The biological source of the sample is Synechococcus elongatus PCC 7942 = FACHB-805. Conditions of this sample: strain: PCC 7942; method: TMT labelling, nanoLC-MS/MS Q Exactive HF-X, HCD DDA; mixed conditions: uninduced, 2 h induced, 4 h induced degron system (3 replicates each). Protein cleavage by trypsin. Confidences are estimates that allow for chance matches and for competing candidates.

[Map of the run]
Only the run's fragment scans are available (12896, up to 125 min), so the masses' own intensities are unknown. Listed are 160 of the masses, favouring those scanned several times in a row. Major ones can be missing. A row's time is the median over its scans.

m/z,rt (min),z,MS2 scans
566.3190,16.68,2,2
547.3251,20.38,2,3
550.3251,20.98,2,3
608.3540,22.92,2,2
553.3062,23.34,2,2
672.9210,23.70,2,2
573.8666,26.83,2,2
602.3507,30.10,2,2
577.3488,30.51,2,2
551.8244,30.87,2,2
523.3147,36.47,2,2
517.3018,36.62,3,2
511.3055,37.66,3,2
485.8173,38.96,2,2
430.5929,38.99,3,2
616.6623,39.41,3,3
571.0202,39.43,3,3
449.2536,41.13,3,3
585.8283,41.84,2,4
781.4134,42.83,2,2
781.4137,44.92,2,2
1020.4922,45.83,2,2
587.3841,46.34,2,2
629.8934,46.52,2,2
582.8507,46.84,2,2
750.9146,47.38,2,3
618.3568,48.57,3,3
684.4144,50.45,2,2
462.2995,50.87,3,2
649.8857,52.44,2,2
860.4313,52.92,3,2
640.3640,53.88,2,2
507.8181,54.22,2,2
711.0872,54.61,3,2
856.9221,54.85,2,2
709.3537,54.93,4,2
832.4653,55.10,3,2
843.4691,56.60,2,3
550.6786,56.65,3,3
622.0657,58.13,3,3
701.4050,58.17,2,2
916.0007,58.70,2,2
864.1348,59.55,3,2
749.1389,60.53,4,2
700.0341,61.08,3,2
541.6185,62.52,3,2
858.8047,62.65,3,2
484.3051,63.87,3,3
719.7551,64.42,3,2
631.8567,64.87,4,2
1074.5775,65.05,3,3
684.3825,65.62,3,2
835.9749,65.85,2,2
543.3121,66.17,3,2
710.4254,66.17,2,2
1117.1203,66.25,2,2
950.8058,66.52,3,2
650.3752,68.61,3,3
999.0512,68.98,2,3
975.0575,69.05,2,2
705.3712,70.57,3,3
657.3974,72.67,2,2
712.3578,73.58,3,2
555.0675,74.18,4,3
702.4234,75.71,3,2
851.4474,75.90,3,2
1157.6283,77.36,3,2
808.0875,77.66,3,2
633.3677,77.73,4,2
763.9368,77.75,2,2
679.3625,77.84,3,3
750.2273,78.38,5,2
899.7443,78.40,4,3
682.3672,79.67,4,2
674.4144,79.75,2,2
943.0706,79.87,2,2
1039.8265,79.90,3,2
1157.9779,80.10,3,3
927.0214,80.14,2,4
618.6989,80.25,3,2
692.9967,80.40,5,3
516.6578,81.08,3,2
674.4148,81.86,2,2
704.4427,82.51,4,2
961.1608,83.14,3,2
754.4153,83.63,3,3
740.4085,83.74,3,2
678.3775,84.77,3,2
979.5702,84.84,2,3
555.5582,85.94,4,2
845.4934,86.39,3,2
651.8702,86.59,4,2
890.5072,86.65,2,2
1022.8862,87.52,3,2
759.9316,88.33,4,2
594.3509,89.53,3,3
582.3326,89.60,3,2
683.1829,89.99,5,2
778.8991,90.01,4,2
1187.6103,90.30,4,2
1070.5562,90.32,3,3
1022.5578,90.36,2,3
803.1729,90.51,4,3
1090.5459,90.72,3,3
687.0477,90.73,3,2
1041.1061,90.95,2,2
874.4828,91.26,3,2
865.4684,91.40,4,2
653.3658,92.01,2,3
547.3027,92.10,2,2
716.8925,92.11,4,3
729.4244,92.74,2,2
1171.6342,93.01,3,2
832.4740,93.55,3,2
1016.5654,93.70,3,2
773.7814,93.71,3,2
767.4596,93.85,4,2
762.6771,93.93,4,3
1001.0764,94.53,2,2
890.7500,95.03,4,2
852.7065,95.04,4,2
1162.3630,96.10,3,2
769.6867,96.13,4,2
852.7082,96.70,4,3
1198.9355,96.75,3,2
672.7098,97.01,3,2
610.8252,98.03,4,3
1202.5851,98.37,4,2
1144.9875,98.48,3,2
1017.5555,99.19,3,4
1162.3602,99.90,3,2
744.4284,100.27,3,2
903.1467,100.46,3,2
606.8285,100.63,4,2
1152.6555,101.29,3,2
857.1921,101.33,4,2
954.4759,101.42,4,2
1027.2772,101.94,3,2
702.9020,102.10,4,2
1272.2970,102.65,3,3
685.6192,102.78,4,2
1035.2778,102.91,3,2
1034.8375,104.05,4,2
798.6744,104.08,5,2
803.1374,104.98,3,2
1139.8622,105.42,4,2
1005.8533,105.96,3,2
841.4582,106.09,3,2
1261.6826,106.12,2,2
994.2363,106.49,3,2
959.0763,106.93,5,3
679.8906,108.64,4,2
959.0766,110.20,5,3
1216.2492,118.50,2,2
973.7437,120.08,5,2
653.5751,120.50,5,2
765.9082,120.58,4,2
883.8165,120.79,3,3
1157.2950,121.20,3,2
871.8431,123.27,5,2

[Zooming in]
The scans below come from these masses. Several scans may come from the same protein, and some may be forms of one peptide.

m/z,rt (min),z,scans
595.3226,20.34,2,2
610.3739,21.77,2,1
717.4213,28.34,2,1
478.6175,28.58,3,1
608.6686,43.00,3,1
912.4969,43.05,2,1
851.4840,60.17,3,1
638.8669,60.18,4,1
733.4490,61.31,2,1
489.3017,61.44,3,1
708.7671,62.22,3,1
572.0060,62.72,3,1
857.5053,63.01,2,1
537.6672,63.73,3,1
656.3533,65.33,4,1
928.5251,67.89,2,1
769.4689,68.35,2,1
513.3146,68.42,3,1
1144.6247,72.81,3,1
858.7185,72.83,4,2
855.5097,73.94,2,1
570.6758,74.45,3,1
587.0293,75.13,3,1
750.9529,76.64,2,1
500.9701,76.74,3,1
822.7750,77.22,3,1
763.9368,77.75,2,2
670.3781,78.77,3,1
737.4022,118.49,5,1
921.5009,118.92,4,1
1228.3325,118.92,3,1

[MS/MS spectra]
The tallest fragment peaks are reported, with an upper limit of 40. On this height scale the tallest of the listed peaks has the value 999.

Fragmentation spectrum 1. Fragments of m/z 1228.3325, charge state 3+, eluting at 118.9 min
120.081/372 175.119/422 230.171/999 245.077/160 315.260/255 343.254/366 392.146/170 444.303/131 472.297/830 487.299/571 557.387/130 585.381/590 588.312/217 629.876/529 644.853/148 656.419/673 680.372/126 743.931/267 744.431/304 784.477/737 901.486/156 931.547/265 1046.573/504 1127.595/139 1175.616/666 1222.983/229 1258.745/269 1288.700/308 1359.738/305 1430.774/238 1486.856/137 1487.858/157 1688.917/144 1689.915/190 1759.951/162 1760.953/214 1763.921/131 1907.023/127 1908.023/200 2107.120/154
Annotated peaks:
175.119 y1
487.299 y4
901.486 y8
1258.745 y9
629.876 y9^2
1486.856 y11
743.931 y11^2
1688.917 y13
1759.951 y14
1907.023 y15
343.254 b1
472.297 b2
585.381 b3
656.419 b4
784.477 b5
931.547 b6
1046.573 b7
1175.616 b8
1288.700 b9
1359.738 b10
1430.774 b11
315.260 a1
444.303 a2
557.387 a3
245.077 DE internal
392.146 FDE internal
120.081 imm(F)
230.171 tag ion
744.431 y11^2 isotope
1487.858 y11 isotope
1689.915 y13 isotope
1760.953 y14 isotope
1908.023 y15 isotope
Suggested sequence: [TMT6plex]-LELAQFDELAAFAQFASDLDK[TMT6plex]ATQNQLAR - 90%
Source protein: ATP synthase subunit alpha (atpA, Q31RF1)

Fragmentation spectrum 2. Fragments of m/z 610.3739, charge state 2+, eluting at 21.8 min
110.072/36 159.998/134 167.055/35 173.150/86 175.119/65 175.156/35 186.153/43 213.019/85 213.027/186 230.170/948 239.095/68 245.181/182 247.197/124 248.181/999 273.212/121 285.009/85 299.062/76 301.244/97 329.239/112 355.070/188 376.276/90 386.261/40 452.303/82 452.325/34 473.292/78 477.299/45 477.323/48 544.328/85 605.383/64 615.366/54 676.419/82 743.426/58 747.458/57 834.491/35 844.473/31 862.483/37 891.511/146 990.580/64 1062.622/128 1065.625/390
Annotated peaks:
376.276 y1
477.323 y2
605.383 y3
676.419 y4
747.458 y5
834.491 y6
891.511 y7
329.239 b1
386.261 b2
473.292 b3
544.328 b4
615.366 b5
743.426 b6
844.473 b7
301.244 a1
230.170 tag ion
Suggested sequence: [TMT6plex]-VGSAAQTK[TMT6plex] - 99%
Source protein: ATP synthase subunit alpha (atpA, Q31RF1)

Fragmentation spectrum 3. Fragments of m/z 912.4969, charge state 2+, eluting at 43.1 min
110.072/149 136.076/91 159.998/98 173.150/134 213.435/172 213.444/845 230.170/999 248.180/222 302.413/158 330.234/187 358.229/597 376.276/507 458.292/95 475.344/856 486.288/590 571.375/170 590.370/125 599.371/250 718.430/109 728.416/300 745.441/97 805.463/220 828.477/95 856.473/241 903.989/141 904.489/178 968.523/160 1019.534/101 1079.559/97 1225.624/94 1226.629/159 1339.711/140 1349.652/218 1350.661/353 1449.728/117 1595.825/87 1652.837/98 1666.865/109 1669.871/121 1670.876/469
Annotated peaks:
376.276 y1
475.344 y2
590.370 y3
718.430 y4
805.463 y5
968.523 y6
1225.624 y8
358.229 b1
486.288 b2
599.371 b3
728.416 b4
856.473 b5
1019.534 b6
1349.652 b9
1079.559 y7-NH3
330.234 a1
458.292 a2
571.375 a3
828.477 a5
903.989 precursor-NH3^2
136.076 imm(Y)
230.170 tag ion
904.489 precursor-NH3^2 isotope
1350.661 b9 isotope
Suggested sequence: [TMT6plex]-QQIEQYSQDVK[TMT6plex] - 99%
Source protein: ATP synthase subunit alpha (atpA, Q31RF1)

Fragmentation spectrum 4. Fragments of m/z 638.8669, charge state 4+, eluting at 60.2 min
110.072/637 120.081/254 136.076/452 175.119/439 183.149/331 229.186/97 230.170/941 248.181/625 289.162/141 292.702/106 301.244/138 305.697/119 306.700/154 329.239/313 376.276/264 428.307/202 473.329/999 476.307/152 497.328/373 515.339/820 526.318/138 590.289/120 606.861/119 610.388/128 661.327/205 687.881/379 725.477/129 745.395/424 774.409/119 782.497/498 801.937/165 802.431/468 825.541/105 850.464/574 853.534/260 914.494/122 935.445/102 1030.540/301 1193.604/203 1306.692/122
Annotated peaks:
175.119 y1
289.162 y2
590.289 y5
661.327 y6
774.409 y7
687.881 y11^2
745.395 y12^2
801.937 y13^2
850.464 y14^2
914.494 y16^2
329.239 b1
428.307 b2
515.339 b3
725.477 b5
782.497 b6
853.534 b7
497.328 b3-H2O
301.244 a1
825.541 a7
230.170 tag ion
Suggested sequence: [TMT6plex]-VVSPLGAPLDGK[TMT6plex]GEIAATENR - 99%
Source protein: ATP synthase subunit alpha (atpA, Q31RF1)
Probable co-eluting peptide: [TMT6plex]-VFPGGDVEYLHPK[TMT6plex], 3+, precursor 639.36. Ions: y1 376.276, y2 473.329, b2 476.307, y3 610.388, b6 802.431, b8 1030.540, b9 1193.604, b10 1306.692

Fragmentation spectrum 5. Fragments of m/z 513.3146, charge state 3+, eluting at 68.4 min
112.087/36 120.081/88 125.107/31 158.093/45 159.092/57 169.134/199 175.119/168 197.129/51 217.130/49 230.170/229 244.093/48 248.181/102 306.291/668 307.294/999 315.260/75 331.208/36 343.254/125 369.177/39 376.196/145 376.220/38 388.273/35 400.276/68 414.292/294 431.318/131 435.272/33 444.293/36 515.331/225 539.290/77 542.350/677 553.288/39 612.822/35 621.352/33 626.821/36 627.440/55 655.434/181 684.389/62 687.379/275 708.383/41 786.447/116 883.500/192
Annotated peaks:
175.119 y1
331.208 y3
444.293 y4
515.331 y5
687.379 y7
786.447 y8
883.500 y9
343.254 b1
414.292 b2
542.350 b3
655.434 b4
158.093 y1-NH3
315.260 a1
627.440 a4
169.134 PV-CO internal
197.129 PV internal
244.093 GDA internal
369.177 PVGD internal
112.087 imm(R-NH3)
230.170 tag ion
Suggested sequence: [TMT6plex]-IAQIPVGDALVGR - 99%
Source protein: ATP synthase subunit alpha (atpA, Q31RF1)

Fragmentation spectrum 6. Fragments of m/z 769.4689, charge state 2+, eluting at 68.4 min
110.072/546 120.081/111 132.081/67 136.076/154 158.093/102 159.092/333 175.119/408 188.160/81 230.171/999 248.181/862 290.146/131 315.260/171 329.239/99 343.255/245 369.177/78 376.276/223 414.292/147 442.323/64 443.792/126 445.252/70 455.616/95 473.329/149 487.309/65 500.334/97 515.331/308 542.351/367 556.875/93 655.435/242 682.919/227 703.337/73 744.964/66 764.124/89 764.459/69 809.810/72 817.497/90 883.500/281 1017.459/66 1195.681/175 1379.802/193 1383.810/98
Same neutral mass as scan 5, in a different charge state and at about the same time. Shared peaks include that scan's b1, b2, b3, b4, y1, y5 and y9.
Annotated peaks:
175.119 y1
515.331 y5
883.500 y9
1195.681 y12
343.255 b1
414.292 b2
542.351 b3
655.435 b4
158.093 y1-NH3
315.260 a1
369.177 PVGD internal
230.171 tag ion
Suggested sequence: [TMT6plex]-IAQIPVGDALVGR - 99%
Source protein: ATP synthase subunit alpha (atpA, Q31RF1)

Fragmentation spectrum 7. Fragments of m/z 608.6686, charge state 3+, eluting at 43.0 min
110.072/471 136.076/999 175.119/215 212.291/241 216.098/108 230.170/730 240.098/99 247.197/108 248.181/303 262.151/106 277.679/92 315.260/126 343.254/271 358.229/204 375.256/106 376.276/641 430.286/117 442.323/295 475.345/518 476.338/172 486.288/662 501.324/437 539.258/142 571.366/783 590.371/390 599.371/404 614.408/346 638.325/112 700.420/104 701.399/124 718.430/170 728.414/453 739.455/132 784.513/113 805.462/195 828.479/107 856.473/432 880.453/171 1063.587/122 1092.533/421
Same neutral mass as scan 3, at another charge and at about the same time. The peaks in common include that scan's b3, b4, b5, y1, y2, y3, y4 and y5.
Annotated peaks:
376.276 y1
475.345 y2
590.371 y3
718.430 y4
805.462 y5
358.229 b1
486.288 b2
599.371 b3
728.414 b4
856.473 b5
700.420 y4-H2O
701.399 y4-NH3
828.479 a5
216.098 SQ internal
136.076 imm(Y)
230.170 tag ion
Suggested sequence: [TMT6plex]-QQIEQYSQDVK[TMT6plex] - 99%
Source protein: ATP synthase subunit alpha (atpA, Q31RF1)
Probable co-eluting peptide: [TMT6plex]-LVEPAEAAGHHPDLEVSYNR, 4+, precursor 609.07. Ions: y1 175.119, b2 442.323, y4 539.258, b3 571.366, y5 638.325, b5 739.455, y7 880.453, y9 1092.533

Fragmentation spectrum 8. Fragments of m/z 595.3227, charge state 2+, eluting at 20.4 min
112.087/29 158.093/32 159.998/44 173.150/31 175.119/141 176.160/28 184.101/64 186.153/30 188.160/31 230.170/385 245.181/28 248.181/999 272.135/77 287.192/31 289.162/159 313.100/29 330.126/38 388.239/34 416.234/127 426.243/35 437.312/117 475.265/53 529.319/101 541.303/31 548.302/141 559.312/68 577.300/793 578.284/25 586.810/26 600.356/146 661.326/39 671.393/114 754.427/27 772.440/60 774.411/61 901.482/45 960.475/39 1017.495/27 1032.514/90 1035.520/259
Relative to scan 4, this peptide measures about 1362.81 Da lighter. The peaks in common include scan 4's y1, y2, y6 and y7.
Annotated peaks:
175.119 y1
289.162 y2
661.326 y6
774.411 y7
287.192 b1
416.234 b2
529.319 b3
600.356 b4
671.393 b5
772.440 b6
901.482 b7
158.093 y1-NH3
272.135 y2-NH3
754.427 b6-H2O
388.239 a2
586.810 precursor-NH3^2
112.087 imm(R-NH3)
230.170 tag ion
Suggested sequence: [TMT6plex]-GEIAATENR - 99%
Source protein: ATP synthase subunit alpha (atpA, Q31RF1)

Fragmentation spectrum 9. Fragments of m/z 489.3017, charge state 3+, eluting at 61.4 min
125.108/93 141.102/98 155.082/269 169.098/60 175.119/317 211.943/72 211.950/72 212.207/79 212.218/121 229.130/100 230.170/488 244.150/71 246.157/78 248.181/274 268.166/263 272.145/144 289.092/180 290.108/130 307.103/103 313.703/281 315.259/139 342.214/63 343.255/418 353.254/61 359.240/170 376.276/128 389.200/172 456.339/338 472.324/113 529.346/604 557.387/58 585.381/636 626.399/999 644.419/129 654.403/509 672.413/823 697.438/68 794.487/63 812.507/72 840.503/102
Annotated peaks:
175.119 y1
246.157 y2
359.240 y3
472.324 y4
529.346 y5
626.399 y6
313.703 y6^2
697.438 y7
794.487 y8
343.255 b1
456.339 b2
585.381 b3
672.413 b4
840.503 b6
229.130 y2-NH3
342.214 y3-NH3
654.403 b4-H2O
315.259 a1
557.387 a3
644.419 a4
812.507 a6
141.102 PA-CO internal
155.082 PG internal
169.098 PA internal
268.166 PGI internal
230.170 tag ion
Suggested sequence: [TMT6plex]-LIESPAPGIIAR - 99%
Source protein: ATP synthase subunit alpha (atpA, Q31RF1)

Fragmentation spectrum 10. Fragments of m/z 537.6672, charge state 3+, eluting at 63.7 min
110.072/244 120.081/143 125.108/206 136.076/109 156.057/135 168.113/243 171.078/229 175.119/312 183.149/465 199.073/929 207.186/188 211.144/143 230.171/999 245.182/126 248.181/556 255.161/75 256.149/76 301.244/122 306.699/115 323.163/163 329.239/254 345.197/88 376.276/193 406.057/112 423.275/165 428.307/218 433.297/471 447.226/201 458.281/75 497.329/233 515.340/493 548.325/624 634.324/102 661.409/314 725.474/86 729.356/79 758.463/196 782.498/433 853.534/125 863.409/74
Against scan 4, the neutral mass is about 941.46 Da lighter. Shared peaks include that scan's b1, b2, b3, b5, b6 and b7.
Annotated peaks:
376.276 y1
433.297 y2
548.325 y3
661.409 y4
758.463 y5
329.239 b1
428.307 b2
515.340 b3
725.474 b5
782.498 b6
853.534 b7
497.329 b3-H2O
301.244 a1
230.171 tag ion
Suggested sequence: [TMT6plex]-VVSPLGAPLDGK[TMT6plex] - 99%
Source protein: ATP synthase subunit alpha (atpA, Q31RF1)

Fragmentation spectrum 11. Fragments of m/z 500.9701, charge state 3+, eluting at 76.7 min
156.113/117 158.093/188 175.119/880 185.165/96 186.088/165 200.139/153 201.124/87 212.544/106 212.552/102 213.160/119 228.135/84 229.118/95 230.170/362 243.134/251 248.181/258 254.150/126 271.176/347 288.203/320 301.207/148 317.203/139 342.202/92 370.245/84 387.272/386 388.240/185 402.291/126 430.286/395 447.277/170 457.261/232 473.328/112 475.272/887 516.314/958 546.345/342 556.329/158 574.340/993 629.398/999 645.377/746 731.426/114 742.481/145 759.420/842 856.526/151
Annotated peaks:
175.119 y1
288.203 y2
387.272 y3
516.314 y4
629.398 y5
742.481 y6
856.526 y7
301.207 b1
388.240 b2
475.272 b3
574.340 b4
645.377 b5
759.420 b6
158.093 y1-NH3
271.176 y2-NH3
370.245 y3-NH3
457.261 b3-H2O
556.329 b4-H2O
447.277 a3
546.345 a4
731.426 a6
185.165 VL-CO internal
186.088 AN internal
200.139 NI-CO internal
201.124 EV-CO internal
213.160 VL internal
228.135 NI internal
229.118 EV internal
243.134 IE internal
342.202 IEV internal
230.170 tag ion
Suggested sequence: [TMT6plex]-ASSVANIIEVLR - 99%
Source protein: ATP synthase subunit alpha (atpA, Q31RF1)

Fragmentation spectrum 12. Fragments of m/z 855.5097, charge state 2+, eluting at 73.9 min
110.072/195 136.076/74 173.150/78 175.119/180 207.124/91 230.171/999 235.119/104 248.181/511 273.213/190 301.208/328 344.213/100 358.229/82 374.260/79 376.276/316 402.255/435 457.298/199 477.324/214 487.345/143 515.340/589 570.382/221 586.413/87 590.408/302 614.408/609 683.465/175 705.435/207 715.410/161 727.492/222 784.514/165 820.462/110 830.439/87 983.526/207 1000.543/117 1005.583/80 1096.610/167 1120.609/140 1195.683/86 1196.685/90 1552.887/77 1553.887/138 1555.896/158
Annotated peaks:
376.276 y1
477.324 y2
590.408 y3
705.435 y4
820.462 y5
983.526 y6
1096.610 y7
1195.683 y8
301.208 b1
402.255 b2
515.340 b3
614.408 b4
727.492 b5
1005.583 b7
1120.609 b8
273.213 a1
374.260 a2
487.345 a3
586.413 a4
136.076 imm(Y)
230.171 tag ion
1196.685 y8 isotope
Suggested sequence: [TMT6plex]-ATLVIYDDLTK[TMT6plex] - 99%
Source protein: ATP synthase subunit alpha (atpA, Q31RF1)

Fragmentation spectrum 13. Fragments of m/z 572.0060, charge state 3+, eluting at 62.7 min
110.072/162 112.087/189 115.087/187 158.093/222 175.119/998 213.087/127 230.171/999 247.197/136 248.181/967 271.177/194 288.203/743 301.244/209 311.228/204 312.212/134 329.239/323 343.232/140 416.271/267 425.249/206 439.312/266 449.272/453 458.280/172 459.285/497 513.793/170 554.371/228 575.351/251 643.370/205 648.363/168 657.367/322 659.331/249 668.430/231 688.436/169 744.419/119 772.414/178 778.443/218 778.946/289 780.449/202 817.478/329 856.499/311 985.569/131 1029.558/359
Annotated peaks:
175.119 y1
288.203 y2
575.351 y5
688.436 y6
817.478 y7
1029.558 y9
329.239 b1
416.271 b2
343.232 b4^2
449.272 b6^2
513.793 b7^2
657.367 b10^2
158.093 y1-NH3
271.177 y2-NH3
668.430 b4-NH3
648.363 b10-H2O^2
301.244 a1
213.087 PD internal
112.087 imm(R-NH3)
230.171 tag ion
Suggested sequence: [TMT6plex]-VSIRPDEISSIIR - 99%
Source protein: ATP synthase subunit alpha (atpA, Q31RF1)

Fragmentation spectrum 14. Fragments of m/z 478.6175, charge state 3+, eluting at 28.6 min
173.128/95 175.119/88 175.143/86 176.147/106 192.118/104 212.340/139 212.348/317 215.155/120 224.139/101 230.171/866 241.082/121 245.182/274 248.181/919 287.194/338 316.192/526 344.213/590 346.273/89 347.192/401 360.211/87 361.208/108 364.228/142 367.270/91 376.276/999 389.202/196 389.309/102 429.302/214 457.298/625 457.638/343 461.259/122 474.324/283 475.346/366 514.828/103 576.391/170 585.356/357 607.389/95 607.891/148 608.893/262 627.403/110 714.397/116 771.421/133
Annotated peaks:
376.276 y1
475.346 y2
576.391 y3
344.213 b1
457.298 b2
585.356 b3
714.397 b4
771.421 b5
429.302 a2
230.171 tag ion
Suggested sequence: [TMT6plex]-NIQEGSTVK[TMT6plex] - 99%
Source protein: ATP synthase subunit alpha (atpA, Q31RF1)

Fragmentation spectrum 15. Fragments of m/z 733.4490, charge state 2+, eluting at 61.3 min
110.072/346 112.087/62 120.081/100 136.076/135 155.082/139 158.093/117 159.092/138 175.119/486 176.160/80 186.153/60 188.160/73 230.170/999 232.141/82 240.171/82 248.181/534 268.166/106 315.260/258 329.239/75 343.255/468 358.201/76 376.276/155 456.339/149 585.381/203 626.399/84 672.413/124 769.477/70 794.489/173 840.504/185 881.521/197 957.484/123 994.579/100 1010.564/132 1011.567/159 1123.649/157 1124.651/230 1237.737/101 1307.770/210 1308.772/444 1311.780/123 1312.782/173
The same neutral mass as scan 9, at another charge and at about the same time. Shared peaks include that scan's b1, b2, b3, b4, b6, y1, y6 and y8.
Annotated peaks:
175.119 y1
626.399 y6
794.489 y8
881.521 y9
1010.564 y10
1123.649 y11
343.255 b1
456.339 b2
585.381 b3
672.413 b4
840.504 b6
994.579 b8
158.093 y1-NH3
315.260 a1
268.166 PGI internal
112.087 imm(R-NH3)
230.170 tag ion
1011.567 y10 isotope
Suggested sequence: [TMT6plex]-LIESPAPGIIAR - 99%
Source protein: ATP synthase subunit alpha (atpA, Q31RF1)

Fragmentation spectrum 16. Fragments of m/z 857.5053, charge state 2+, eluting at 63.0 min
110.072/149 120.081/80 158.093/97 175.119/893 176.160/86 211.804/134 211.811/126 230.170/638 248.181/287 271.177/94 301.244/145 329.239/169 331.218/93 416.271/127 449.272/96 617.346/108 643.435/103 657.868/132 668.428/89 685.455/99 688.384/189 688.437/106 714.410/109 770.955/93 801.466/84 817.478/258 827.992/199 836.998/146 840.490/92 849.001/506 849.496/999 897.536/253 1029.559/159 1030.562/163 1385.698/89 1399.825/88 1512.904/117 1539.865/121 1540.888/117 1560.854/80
Same neutral mass as scan 13, in a different charge state and at about the same time. Shared peaks include scan 13's b1, b2, b6^2, y1, y6, y7 and y9.
Annotated peaks:
175.119 y1
688.437 y6
817.478 y7
1029.559 y9
329.239 b1
416.271 b2
685.455 b4
897.536 b6
449.272 b6^2
158.093 y1-NH3
271.177 y2-NH3
668.428 b4-NH3
301.244 a1
849.001 precursor-NH3^2
230.170 tag ion
849.496 precursor-NH3^2 isotope
1030.562 y9 isotope
Suggested sequence: [TMT6plex]-VSIRPDEISSIIR - 99%
Source protein: ATP synthase subunit alpha (atpA, Q31RF1)

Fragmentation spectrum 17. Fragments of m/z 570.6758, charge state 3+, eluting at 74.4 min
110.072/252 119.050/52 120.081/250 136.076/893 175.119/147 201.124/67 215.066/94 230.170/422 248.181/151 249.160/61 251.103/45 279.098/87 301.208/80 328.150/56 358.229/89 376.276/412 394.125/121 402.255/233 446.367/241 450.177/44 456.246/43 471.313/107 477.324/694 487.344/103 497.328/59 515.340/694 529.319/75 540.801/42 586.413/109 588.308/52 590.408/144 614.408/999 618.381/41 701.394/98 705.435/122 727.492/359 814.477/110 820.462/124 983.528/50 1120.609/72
The same neutral mass as scan 12, in a different charge state. The peaks in common include scan 12's b5, b8, y1, y2, y3, y4, y5 and y6.
Annotated peaks:
376.276 y1
477.324 y2
590.408 y3
705.435 y4
820.462 y5
983.528 y6
301.208 b1
402.255 b2
515.340 b3
614.408 b4
727.492 b5
1120.609 b8
497.328 b3-H2O
487.344 a3
586.413 a4
251.103 YD-CO internal
279.098 YD internal
394.125 YDD internal
136.076 imm(Y)
230.170 tag ion
Suggested sequence: [TMT6plex]-ATLVIYDDLTK[TMT6plex] - 99%
Source protein: ATP synthase subunit alpha (atpA, Q31RF1)

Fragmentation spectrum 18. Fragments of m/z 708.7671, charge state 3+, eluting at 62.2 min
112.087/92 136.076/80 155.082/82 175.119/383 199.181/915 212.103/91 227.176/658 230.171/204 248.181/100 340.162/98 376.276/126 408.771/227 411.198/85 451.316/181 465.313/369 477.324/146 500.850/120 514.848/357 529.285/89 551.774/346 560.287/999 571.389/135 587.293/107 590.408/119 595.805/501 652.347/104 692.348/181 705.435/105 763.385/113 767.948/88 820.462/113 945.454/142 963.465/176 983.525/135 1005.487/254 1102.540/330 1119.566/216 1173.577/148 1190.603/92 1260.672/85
Compared with scan 17, this peptide measures about 414.27 Da heavier. The peaks in common include scan 17's y1, y2, y3, y4, y5 and y6.
Annotated peaks:
376.276 y1
477.324 y2
590.408 y3
705.435 y4
820.462 y5
983.525 y6
408.771 b4^2
465.313 b5^2
514.848 b6^2
571.389 b7^2
767.948 b10^2
136.076 imm(Y)
230.171 tag ion
Suggested sequence: [TMT6plex]-GK[TMT6plex]ATLVIYDDLTK[TMT6plex] - 99%
Source protein: ATP synthase subunit alpha (atpA, Q31RF1)

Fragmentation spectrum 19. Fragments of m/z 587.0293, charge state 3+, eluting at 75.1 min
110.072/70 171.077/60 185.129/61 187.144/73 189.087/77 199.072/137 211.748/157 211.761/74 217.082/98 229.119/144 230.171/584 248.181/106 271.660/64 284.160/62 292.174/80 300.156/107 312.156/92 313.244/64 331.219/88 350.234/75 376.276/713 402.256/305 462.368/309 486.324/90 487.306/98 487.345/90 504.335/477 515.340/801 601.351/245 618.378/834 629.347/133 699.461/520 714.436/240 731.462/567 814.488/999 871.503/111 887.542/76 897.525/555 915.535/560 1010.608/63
Annotated peaks:
376.276 y1
504.335 y2
618.378 y3
731.462 y4
331.219 b1
402.256 b2
515.340 b3
699.461 b5
814.488 b6
915.535 b7
486.324 y2-H2O
487.306 y2-NH3
601.351 y3-NH3
714.436 y4-NH3
897.525 b7-H2O
1010.608 b8-H2O
487.345 a3
887.542 a7
185.129 AI internal
189.087 DT-CO internal
199.072 DT-H2O internal
217.082 DT internal
229.119 ID internal
300.156 AID internal
230.171 tag ion
Suggested sequence: [TMT6plex]-TAIAIDTILNQK[TMT6plex] - 99%
Source protein: ATP synthase subunit alpha (atpA, Q31RF1)

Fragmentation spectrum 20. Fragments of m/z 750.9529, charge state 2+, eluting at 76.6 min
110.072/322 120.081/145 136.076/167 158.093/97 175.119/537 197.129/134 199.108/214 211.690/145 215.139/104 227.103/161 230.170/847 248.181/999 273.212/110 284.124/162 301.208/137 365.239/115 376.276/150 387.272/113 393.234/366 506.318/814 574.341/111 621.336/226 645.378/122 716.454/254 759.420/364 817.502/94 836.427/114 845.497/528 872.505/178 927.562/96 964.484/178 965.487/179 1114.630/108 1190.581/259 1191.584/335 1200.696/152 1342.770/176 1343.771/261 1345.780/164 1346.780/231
The same neutral mass as scan 11, at another charge and at about the same time. Recurring here: scan 11's b1, b4, b5, b6, y1 and y3.
Annotated peaks:
175.119 y1
387.272 y3
927.562 y8
1200.696 y11
301.208 b1
574.341 b4
645.378 b5
759.420 b6
872.505 b7
1114.630 b9
158.093 y1-NH3
273.212 a1
230.170 tag ion
Suggested sequence: [TMT6plex]-ASSVANIIEVLR - 99%
Source protein: ATP synthase subunit alpha (atpA, Q31RF1)

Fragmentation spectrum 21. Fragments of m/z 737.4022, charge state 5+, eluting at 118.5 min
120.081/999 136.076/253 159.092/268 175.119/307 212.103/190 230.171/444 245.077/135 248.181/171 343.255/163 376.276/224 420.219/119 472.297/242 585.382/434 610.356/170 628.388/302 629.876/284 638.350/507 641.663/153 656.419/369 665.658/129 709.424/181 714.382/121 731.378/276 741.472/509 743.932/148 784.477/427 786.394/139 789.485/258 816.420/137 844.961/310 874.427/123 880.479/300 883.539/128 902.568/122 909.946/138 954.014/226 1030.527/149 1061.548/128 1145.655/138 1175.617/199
The same neutral mass as scan 1, in a different charge state and at about the same time. Recurring here: that scan's b2, b3, b4, b5, b8, y1, y9^2 and y11^2.
Annotated peaks:
175.119 y1
629.876 y9^2
743.932 y11^2
844.961 y13^2
880.479 y14^2
954.014 y15^2
343.255 b1
472.297 b2
585.382 b3
656.419 b4
784.477 b5
1175.617 b8
245.077 DE internal
120.081 imm(F)
230.171 tag ion
Suggested sequence: [TMT6plex]-LELAQFDELAAFAQFASDLDK[TMT6plex]ATQNQLAR - 90%
Source protein: ATP synthase subunit alpha (atpA, Q31RF1)

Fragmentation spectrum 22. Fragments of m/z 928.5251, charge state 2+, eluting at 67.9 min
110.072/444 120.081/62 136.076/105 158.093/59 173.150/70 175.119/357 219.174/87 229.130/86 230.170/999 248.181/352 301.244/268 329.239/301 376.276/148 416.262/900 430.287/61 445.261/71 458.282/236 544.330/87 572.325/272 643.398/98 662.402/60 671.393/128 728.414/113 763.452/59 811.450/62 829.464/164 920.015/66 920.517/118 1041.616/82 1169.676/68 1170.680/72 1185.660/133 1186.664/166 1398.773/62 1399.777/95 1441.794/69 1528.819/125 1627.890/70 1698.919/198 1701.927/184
Annotated peaks:
175.119 y1
416.262 y4
1185.660 y12
1398.773 y14
329.239 b1
458.282 b2
572.325 b3
671.393 b4
728.414 b5
829.464 b6
1041.616 b8
1169.676 b9
158.093 y1-NH3
229.130 y2-NH3
811.450 b6-H2O
301.244 a1
430.287 a2
544.330 a3
643.398 a4
920.015 precursor-NH3^2
230.170 tag ion
920.517 precursor-NH3^2 isotope
1170.680 b9 isotope
1186.664 y12 isotope
1399.777 y14 isotope
Suggested sequence: [TMT6plex]-VENVGTVLQVGDGIAR - 99%
Source protein: ATP synthase subunit alpha (atpA, Q31RF1)

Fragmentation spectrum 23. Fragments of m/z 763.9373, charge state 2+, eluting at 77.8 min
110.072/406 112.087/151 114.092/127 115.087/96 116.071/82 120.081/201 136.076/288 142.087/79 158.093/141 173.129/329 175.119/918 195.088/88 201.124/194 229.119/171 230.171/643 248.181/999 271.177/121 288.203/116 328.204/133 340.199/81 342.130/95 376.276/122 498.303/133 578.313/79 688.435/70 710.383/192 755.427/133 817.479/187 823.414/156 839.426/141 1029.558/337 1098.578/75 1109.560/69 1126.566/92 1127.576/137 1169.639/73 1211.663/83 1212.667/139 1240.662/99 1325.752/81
Compared with scan 16, this peptide measures about 187.14 Da lighter. Recurring here: scan 16's y1, y6, y7 and y9. Shifted by that mass: scan 16's b6 to 710.383.
Annotated peaks:
175.119 y1
288.203 y2
688.435 y6
817.479 y7
1029.558 y9
142.087 b1
229.119 b2
498.303 b4
710.383 b6
839.426 b7
1126.566 b10
158.093 y1-NH3
271.177 y2-NH3
114.092 a1
201.124 a2
1098.578 a10
342.130 PDE internal
112.087 imm(R-NH3)
Suggested sequence: [Acetyl]-VSIRPDEISSIIR - 90%
Source protein: ATP synthase subunit alpha (atpA, Q31RF1)

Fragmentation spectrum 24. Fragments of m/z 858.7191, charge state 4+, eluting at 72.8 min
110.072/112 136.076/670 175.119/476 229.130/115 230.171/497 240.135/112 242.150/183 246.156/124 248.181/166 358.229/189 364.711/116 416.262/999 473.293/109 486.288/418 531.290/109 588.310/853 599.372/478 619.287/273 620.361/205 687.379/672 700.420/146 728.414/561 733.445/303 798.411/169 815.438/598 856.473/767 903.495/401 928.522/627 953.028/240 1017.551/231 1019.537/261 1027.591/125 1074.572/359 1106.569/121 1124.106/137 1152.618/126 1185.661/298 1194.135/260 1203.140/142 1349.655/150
Against scan 22, this peptide measures about 1575.81 Da heavier. Recurring here: scan 22's y1, y4 and y12.
Annotated peaks:
175.119 y1
246.156 y2
416.262 y4
531.290 y5
588.310 y6
687.379 y7
815.438 y8
928.522 y9
1027.591 y10
1185.661 y12
358.229 b1
486.288 b2
599.372 b3
728.414 b4
856.473 b5
1019.537 b6
1106.569 b7
1349.655 b9
903.495 b11^2
953.028 b12^2
1017.551 b13^2
1074.572 b14^2
1124.106 b15^2
1152.618 b16^2
1203.140 b17^2
229.130 y2-NH3
798.411 y8-NH3
1194.135 b17-H2O^2
700.420 a4
242.150 QI internal
136.076 imm(Y)
230.171 tag ion
Suggested sequence: [TMT6plex]-QQIEQYSQDVK[TMT6plex]VENVGTVLQVGDGIAR - 99%
Source protein: ATP synthase subunit alpha (atpA, Q31RF1)

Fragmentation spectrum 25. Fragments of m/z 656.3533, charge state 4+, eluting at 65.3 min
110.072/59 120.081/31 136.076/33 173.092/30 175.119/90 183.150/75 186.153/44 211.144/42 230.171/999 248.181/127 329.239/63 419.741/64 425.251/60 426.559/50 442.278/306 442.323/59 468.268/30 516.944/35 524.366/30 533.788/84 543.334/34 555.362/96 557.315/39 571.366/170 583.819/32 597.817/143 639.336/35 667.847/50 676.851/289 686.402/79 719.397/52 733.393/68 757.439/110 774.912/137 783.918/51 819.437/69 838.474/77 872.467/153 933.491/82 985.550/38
Annotated peaks:
175.119 y1
442.278 y4
555.362 y5
686.402 y6
757.439 y7
872.467 y8
985.550 y9
838.474 b5
419.741 b5^2
468.268 b6^2
533.788 b7^2
597.817 b8^2
676.851 b10^2
733.393 b11^2
783.918 b12^2
819.437 b13^2
933.491 b15^2
425.251 y4-NH3
639.336 b9-H2O^2
667.847 b10-H2O^2
774.912 b12-H2O^2
173.092 TA internal
183.150 IP-CO internal
211.144 IP internal
110.072 imm(H)
230.171 tag ion
Suggested sequence: [TMT6plex]-RSVHEPMQTGITAIDAMIPIGR - 99%
Source protein: ATP synthase subunit alpha (atpA, Q31RF1)

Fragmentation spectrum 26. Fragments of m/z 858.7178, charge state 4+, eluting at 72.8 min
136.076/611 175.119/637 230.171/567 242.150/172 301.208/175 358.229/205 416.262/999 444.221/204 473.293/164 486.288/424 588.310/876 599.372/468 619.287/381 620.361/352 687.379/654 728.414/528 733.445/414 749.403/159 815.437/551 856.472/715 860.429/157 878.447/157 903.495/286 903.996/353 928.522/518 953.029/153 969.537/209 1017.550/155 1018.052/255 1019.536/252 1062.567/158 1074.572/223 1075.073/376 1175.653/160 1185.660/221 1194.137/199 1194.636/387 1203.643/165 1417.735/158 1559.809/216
The same precursor as scan 24 and at about the same time. Shared peaks include scan 24's b14^2, y1, y4, y6, y7, y8, y9 and y12.
Annotated peaks:
175.119 y1
416.262 y4
588.310 y6
687.379 y7
815.437 y8
928.522 y9
1185.660 y12
358.229 b1
486.288 b2
599.372 b3
728.414 b4
856.472 b5
1019.536 b6
903.495 b11^2
953.029 b12^2
1017.550 b13^2
1074.572 b14^2
1194.137 b17-H2O^2
1194.636 b17-NH3^2
242.150 QI internal
136.076 imm(Y)
230.171 tag ion
903.996 b11^2 isotope
1018.052 b13^2 isotope
1075.073 b14^2 isotope
Suggested sequence: [TMT6plex]-QQIEQYSQDVK[TMT6plex]VENVGTVLQVGDGIAR - 99%
Source protein: ATP synthase subunit alpha (atpA, Q31RF1)
Probable co-eluting peptide: [TMT6plex]-AYGIDEIALVPGDR, 2+, precursor 859.47. Ions: y4 444.221, b5 749.403, b6 878.447, y9 969.537, b8 1062.567, b9 1175.653, y13 1417.735

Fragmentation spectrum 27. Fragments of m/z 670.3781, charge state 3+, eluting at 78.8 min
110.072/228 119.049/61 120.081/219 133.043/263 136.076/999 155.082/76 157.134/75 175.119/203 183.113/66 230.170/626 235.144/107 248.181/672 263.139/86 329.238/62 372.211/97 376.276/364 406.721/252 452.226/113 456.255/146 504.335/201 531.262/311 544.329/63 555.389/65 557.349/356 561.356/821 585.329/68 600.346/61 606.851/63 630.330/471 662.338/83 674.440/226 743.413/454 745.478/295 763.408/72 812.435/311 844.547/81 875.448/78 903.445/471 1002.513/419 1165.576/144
Annotated peaks:
376.276 y1
504.335 y2
561.356 y3
674.440 y4
745.478 y5
844.547 y6
531.262 b3
630.330 b4
743.413 b5
903.445 b6
1002.513 b7
1165.576 b8
544.329 y3-NH3
875.448 a6
235.144 VY-CO internal
263.139 VY internal
133.043 imm(C(cam))
136.076 imm(Y)
230.170 tag ion
Suggested sequence: [TMT6plex]-GEDVIC[Carbamidomethyl]VYVAIGQK[TMT6plex] - 99%
Source protein: ATP synthase subunit alpha (atpA, Q31RF1)

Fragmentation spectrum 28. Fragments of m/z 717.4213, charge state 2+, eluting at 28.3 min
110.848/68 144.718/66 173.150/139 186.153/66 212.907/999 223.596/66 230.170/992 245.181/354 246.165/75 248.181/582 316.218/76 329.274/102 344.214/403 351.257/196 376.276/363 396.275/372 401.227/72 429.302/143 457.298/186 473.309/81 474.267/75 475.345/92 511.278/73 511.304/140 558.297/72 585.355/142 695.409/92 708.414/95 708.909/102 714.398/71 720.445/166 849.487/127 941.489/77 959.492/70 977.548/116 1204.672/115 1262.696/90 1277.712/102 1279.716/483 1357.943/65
Same neutral mass as scan 14, in a different charge state and at about the same time. Shared peaks include that scan's b1, b2, b3, b4, y1 and y2.
Annotated peaks:
376.276 y1
475.345 y2
720.445 y5
849.487 y6
977.548 y7
344.214 b1
457.298 b2
585.355 b3
714.398 b4
959.492 b7
941.489 b7-H2O
316.218 a1
429.302 a2
708.414 precursor-H2O^2
708.909 precursor-NH3^2
230.170 tag ion
Suggested sequence: [TMT6plex]-NIQEGSTVK[TMT6plex] - 99%
Source protein: ATP synthase subunit alpha (atpA, Q31RF1)

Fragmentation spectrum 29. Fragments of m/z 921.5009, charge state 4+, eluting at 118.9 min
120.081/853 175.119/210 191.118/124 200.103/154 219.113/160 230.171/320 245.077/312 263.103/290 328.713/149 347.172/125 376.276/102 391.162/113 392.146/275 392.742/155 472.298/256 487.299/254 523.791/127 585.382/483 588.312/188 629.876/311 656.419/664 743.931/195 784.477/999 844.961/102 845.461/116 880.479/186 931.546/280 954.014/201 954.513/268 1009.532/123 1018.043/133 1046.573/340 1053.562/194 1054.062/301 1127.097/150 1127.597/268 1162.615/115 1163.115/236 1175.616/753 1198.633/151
Same neutral mass as scan 21, at another charge and at about the same time. Recurring here: scan 21's b5, b8, y1, y9^2, y11^2, y13^2, y14^2 and y15^2.
Annotated peaks:
175.119 y1
487.299 y4
629.876 y9^2
743.931 y11^2
844.961 y13^2
880.479 y14^2
954.014 y15^2
1018.043 y16^2
1053.562 y17^2
1127.097 y18^2
1162.615 y19^2
472.298 b2
585.382 b3
656.419 b4
784.477 b5
931.546 b6
1046.573 b7
1175.616 b8
1009.532 y16-NH3^2
191.118 AF-CO internal
200.103 AQ internal
219.113 AF internal
245.077 DE internal
263.103 FD internal
347.172 AQF internal
391.162 QFD internal
392.146 FDE internal
120.081 imm(F)
230.171 tag ion
845.461 y13^2 isotope
954.513 y15^2 isotope
1054.062 y17^2 isotope
1127.597 y18^2 isotope
1163.115 y19^2 isotope
Suggested sequence: [TMT6plex]-LELAQFDELAAFAQFASDLDK[TMT6plex]ATQNQLAR - 90%
Source protein: ATP synthase subunit alpha (atpA, Q31RF1)

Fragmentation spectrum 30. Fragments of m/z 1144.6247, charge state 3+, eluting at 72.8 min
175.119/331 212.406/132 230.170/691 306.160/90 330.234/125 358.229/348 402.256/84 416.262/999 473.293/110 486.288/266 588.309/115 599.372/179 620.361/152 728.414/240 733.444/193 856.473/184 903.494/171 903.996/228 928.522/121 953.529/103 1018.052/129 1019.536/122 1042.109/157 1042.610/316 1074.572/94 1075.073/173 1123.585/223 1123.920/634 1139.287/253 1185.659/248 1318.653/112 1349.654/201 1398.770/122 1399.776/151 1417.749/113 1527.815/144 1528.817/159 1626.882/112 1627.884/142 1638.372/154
Same neutral mass as scan 24, in a different charge state and at about the same time. The peaks in common include that scan's b9, b11^2, b14^2, y1, y4, y6, y9 and y12.
Annotated peaks:
175.119 y1
416.262 y4
588.309 y6
928.522 y9
1185.659 y12
1398.770 y14
1527.815 y15
1626.882 y16
1042.109 y18^2
358.229 b1
486.288 b2
599.372 b3
728.414 b4
856.473 b5
1019.536 b6
1349.654 b9
903.494 b11^2
1074.572 b14^2
330.234 a1
230.170 tag ion
903.996 b11^2 isotope
1042.610 y18^2 isotope
1075.073 b14^2 isotope
1399.776 y14 isotope
1528.817 y15 isotope
1627.884 y16 isotope
Suggested sequence: [TMT6plex]-QQIEQYSQDVK[TMT6plex]VENVGTVLQVGDGIAR - 99%
Source protein: ATP synthase subunit alpha (atpA, Q31RF1)

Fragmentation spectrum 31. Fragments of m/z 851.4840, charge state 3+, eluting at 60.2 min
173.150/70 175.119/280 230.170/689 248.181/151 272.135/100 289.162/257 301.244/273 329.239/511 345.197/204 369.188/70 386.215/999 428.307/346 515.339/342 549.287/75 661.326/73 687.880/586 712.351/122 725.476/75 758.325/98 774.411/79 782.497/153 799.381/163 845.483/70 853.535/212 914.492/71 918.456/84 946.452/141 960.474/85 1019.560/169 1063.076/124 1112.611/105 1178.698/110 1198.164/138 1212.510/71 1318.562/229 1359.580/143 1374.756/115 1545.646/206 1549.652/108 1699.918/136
Same neutral mass as scan 4, in a different charge state and at about the same time. Recurring here: that scan's b6, b7, y1, y2, y6, y7, y11^2 and y16^2.
Annotated peaks:
175.119 y1
289.162 y2
661.326 y6
774.411 y7
960.474 y9
1374.756 y11
687.880 y11^2
1699.918 y14
914.492 y16^2
1019.560 y18^2
1063.076 y19^2
1112.611 y20^2
329.239 b1
428.307 b2
515.339 b3
725.476 b5
782.497 b6
853.535 b7
1178.698 b10
272.135 y2-NH3
301.244 a1
845.483 precursor-H2O^3
230.170 tag ion
Suggested sequence: [TMT6plex]-VVSPLGAPLDGK[TMT6plex]GEIAATENR - 99%
Source protein: ATP synthase subunit alpha (atpA, Q31RF1)
Probable co-eluting peptide: [TMT6plex]-DFGYSFPC[Carbamidomethyl]DGPGR, 2+, precursor 852.38. Ions: y4 386.215, b3 549.287, b4 712.351, y7 758.325, b5 799.381, b6 946.452, y11 1212.510, b9 1318.562, y12 1359.580

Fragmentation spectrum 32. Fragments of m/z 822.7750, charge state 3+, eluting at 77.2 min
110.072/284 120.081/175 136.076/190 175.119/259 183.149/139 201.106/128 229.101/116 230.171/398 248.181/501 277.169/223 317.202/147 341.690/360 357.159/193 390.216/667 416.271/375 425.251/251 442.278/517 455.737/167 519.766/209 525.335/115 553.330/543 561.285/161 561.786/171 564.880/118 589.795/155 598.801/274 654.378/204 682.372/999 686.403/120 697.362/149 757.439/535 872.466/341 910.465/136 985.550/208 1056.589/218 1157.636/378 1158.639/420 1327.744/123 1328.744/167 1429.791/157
Compared with scan 25, the neutral mass is about 156.08 Da lighter. The peaks in common include scan 25's y1, y4, y6, y7, y8 and y9. Shifted by that mass, divided by the ion's charge: that scan's b7^2 to 455.737 (b6^2 here), b8^2 to 519.766 (b7^2 here), b10^2 to 598.801 (b9^2 here).
Annotated peaks:
175.119 y1
442.278 y4
686.403 y6
757.439 y7
872.466 y8
985.550 y9
1056.589 y10
1157.636 y11
1327.744 y13
317.202 b1
416.271 b2
553.330 b3
277.169 b3^2
682.372 b4
341.690 b4^2
390.216 b5^2
910.465 b6
455.737 b6^2
519.766 b7^2
598.801 b9^2
425.251 y4-NH3
561.285 b8-H2O^2
589.795 b9-H2O^2
525.335 a3
654.378 a4
201.106 PM-CO internal
229.101 PM internal
357.159 PMQ internal
110.072 imm(H)
230.171 tag ion
561.786 b8-H2O^2 isotope
1158.639 y11 isotope
1328.744 y13 isotope
Suggested sequence: [TMT6plex]-SVHEPMQTGITAIDAMIPIGR - 99%
Source protein: ATP synthase subunit alpha (atpA, Q31RF1)

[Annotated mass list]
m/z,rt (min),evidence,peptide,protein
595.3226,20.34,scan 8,[TMT6plex]-GEIAATENR,atpA
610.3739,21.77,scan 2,[TMT6plex]-VGSAAQTK[TMT6plex],atpA
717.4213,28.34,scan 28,[TMT6plex]-NIQEGSTVK[TMT6plex],atpA
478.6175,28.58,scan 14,[TMT6plex]-NIQEGSTVK[TMT6plex],atpA
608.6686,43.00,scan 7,[TMT6plex]-QQIEQYSQDVK[TMT6plex],atpA
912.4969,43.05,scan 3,[TMT6plex]-QQIEQYSQDVK[TMT6plex],atpA
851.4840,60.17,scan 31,[TMT6plex]-VVSPLGAPLDGK[TMT6plex]GEIAATENR,atpA
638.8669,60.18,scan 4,[TMT6plex]-VVSPLGAPLDGK[TMT6plex]GEIAATENR,atpA
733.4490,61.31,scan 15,[TMT6plex]-LIESPAPGIIAR,atpA
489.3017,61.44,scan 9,[TMT6plex]-LIESPAPGIIAR,atpA
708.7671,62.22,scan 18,[TMT6plex]-GK[TMT6plex]ATLVIYDDLTK[TMT6plex],atpA
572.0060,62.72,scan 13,[TMT6plex]-VSIRPDEISSIIR,atpA
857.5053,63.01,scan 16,[TMT6plex]-VSIRPDEISSIIR,atpA
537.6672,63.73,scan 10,[TMT6plex]-VVSPLGAPLDGK[TMT6plex],atpA
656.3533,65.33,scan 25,[TMT6plex]-RSVHEPMQTGITAIDAMIPIGR,atpA
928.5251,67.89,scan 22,[TMT6plex]-VENVGTVLQVGDGIAR,atpA
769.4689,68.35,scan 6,[TMT6plex]-IAQIPVGDALVGR,atpA
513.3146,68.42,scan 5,[TMT6plex]-IAQIPVGDALVGR,atpA
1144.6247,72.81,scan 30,[TMT6plex]-QQIEQYSQDVK[TMT6plex]VENVGTVLQVGDGIAR,atpA
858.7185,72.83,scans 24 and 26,[TMT6plex]-QQIEQYSQDVK[TMT6plex]VENVGTVLQVGDGIAR,atpA
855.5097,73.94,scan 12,[TMT6plex]-ATLVIYDDLTK[TMT6plex],atpA
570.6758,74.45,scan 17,[TMT6plex]-ATLVIYDDLTK[TMT6plex],atpA
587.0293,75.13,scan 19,[TMT6plex]-TAIAIDTILNQK[TMT6plex],atpA
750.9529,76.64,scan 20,[TMT6plex]-ASSVANIIEVLR,atpA
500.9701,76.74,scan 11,[TMT6plex]-ASSVANIIEVLR,atpA
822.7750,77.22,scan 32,[TMT6plex]-SVHEPMQTGITAIDAMIPIGR,atpA
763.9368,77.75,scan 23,[Acetyl]-VSIRPDEISSIIR,atpA
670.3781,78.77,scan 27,[TMT6plex]-GEDVIC[Carbamidomethyl]VYVAIGQK[TMT6plex],atpA
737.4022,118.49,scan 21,[TMT6plex]-LELAQFDELAAFAQFASDLDK[TMT6plex]ATQNQLAR,atpA
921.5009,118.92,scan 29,[TMT6plex]-LELAQFDELAAFAQFASDLDK[TMT6plex]ATQNQLAR,atpA
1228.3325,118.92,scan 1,[TMT6plex]-LELAQFDELAAFAQFASDLDK[TMT6plex]ATQNQLAR,atpA

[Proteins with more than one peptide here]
- Scans 1, 2, 3, 4, 5, 6, 7, 8, 9, 10, 11, 12, 13, 14, 15, 16, 17, 18, 19, 20, 21, 22, 23, 24, 25, 26, 27, 28, 29, 30, 31 and 32: 19 peptides of ATP synthase subunit alpha (atpA, Q31RF1). These scans cover residues 2-41, 82-90, 95-162, 177-214, 254-266, 367-374 and 385-413 of its 505 residues.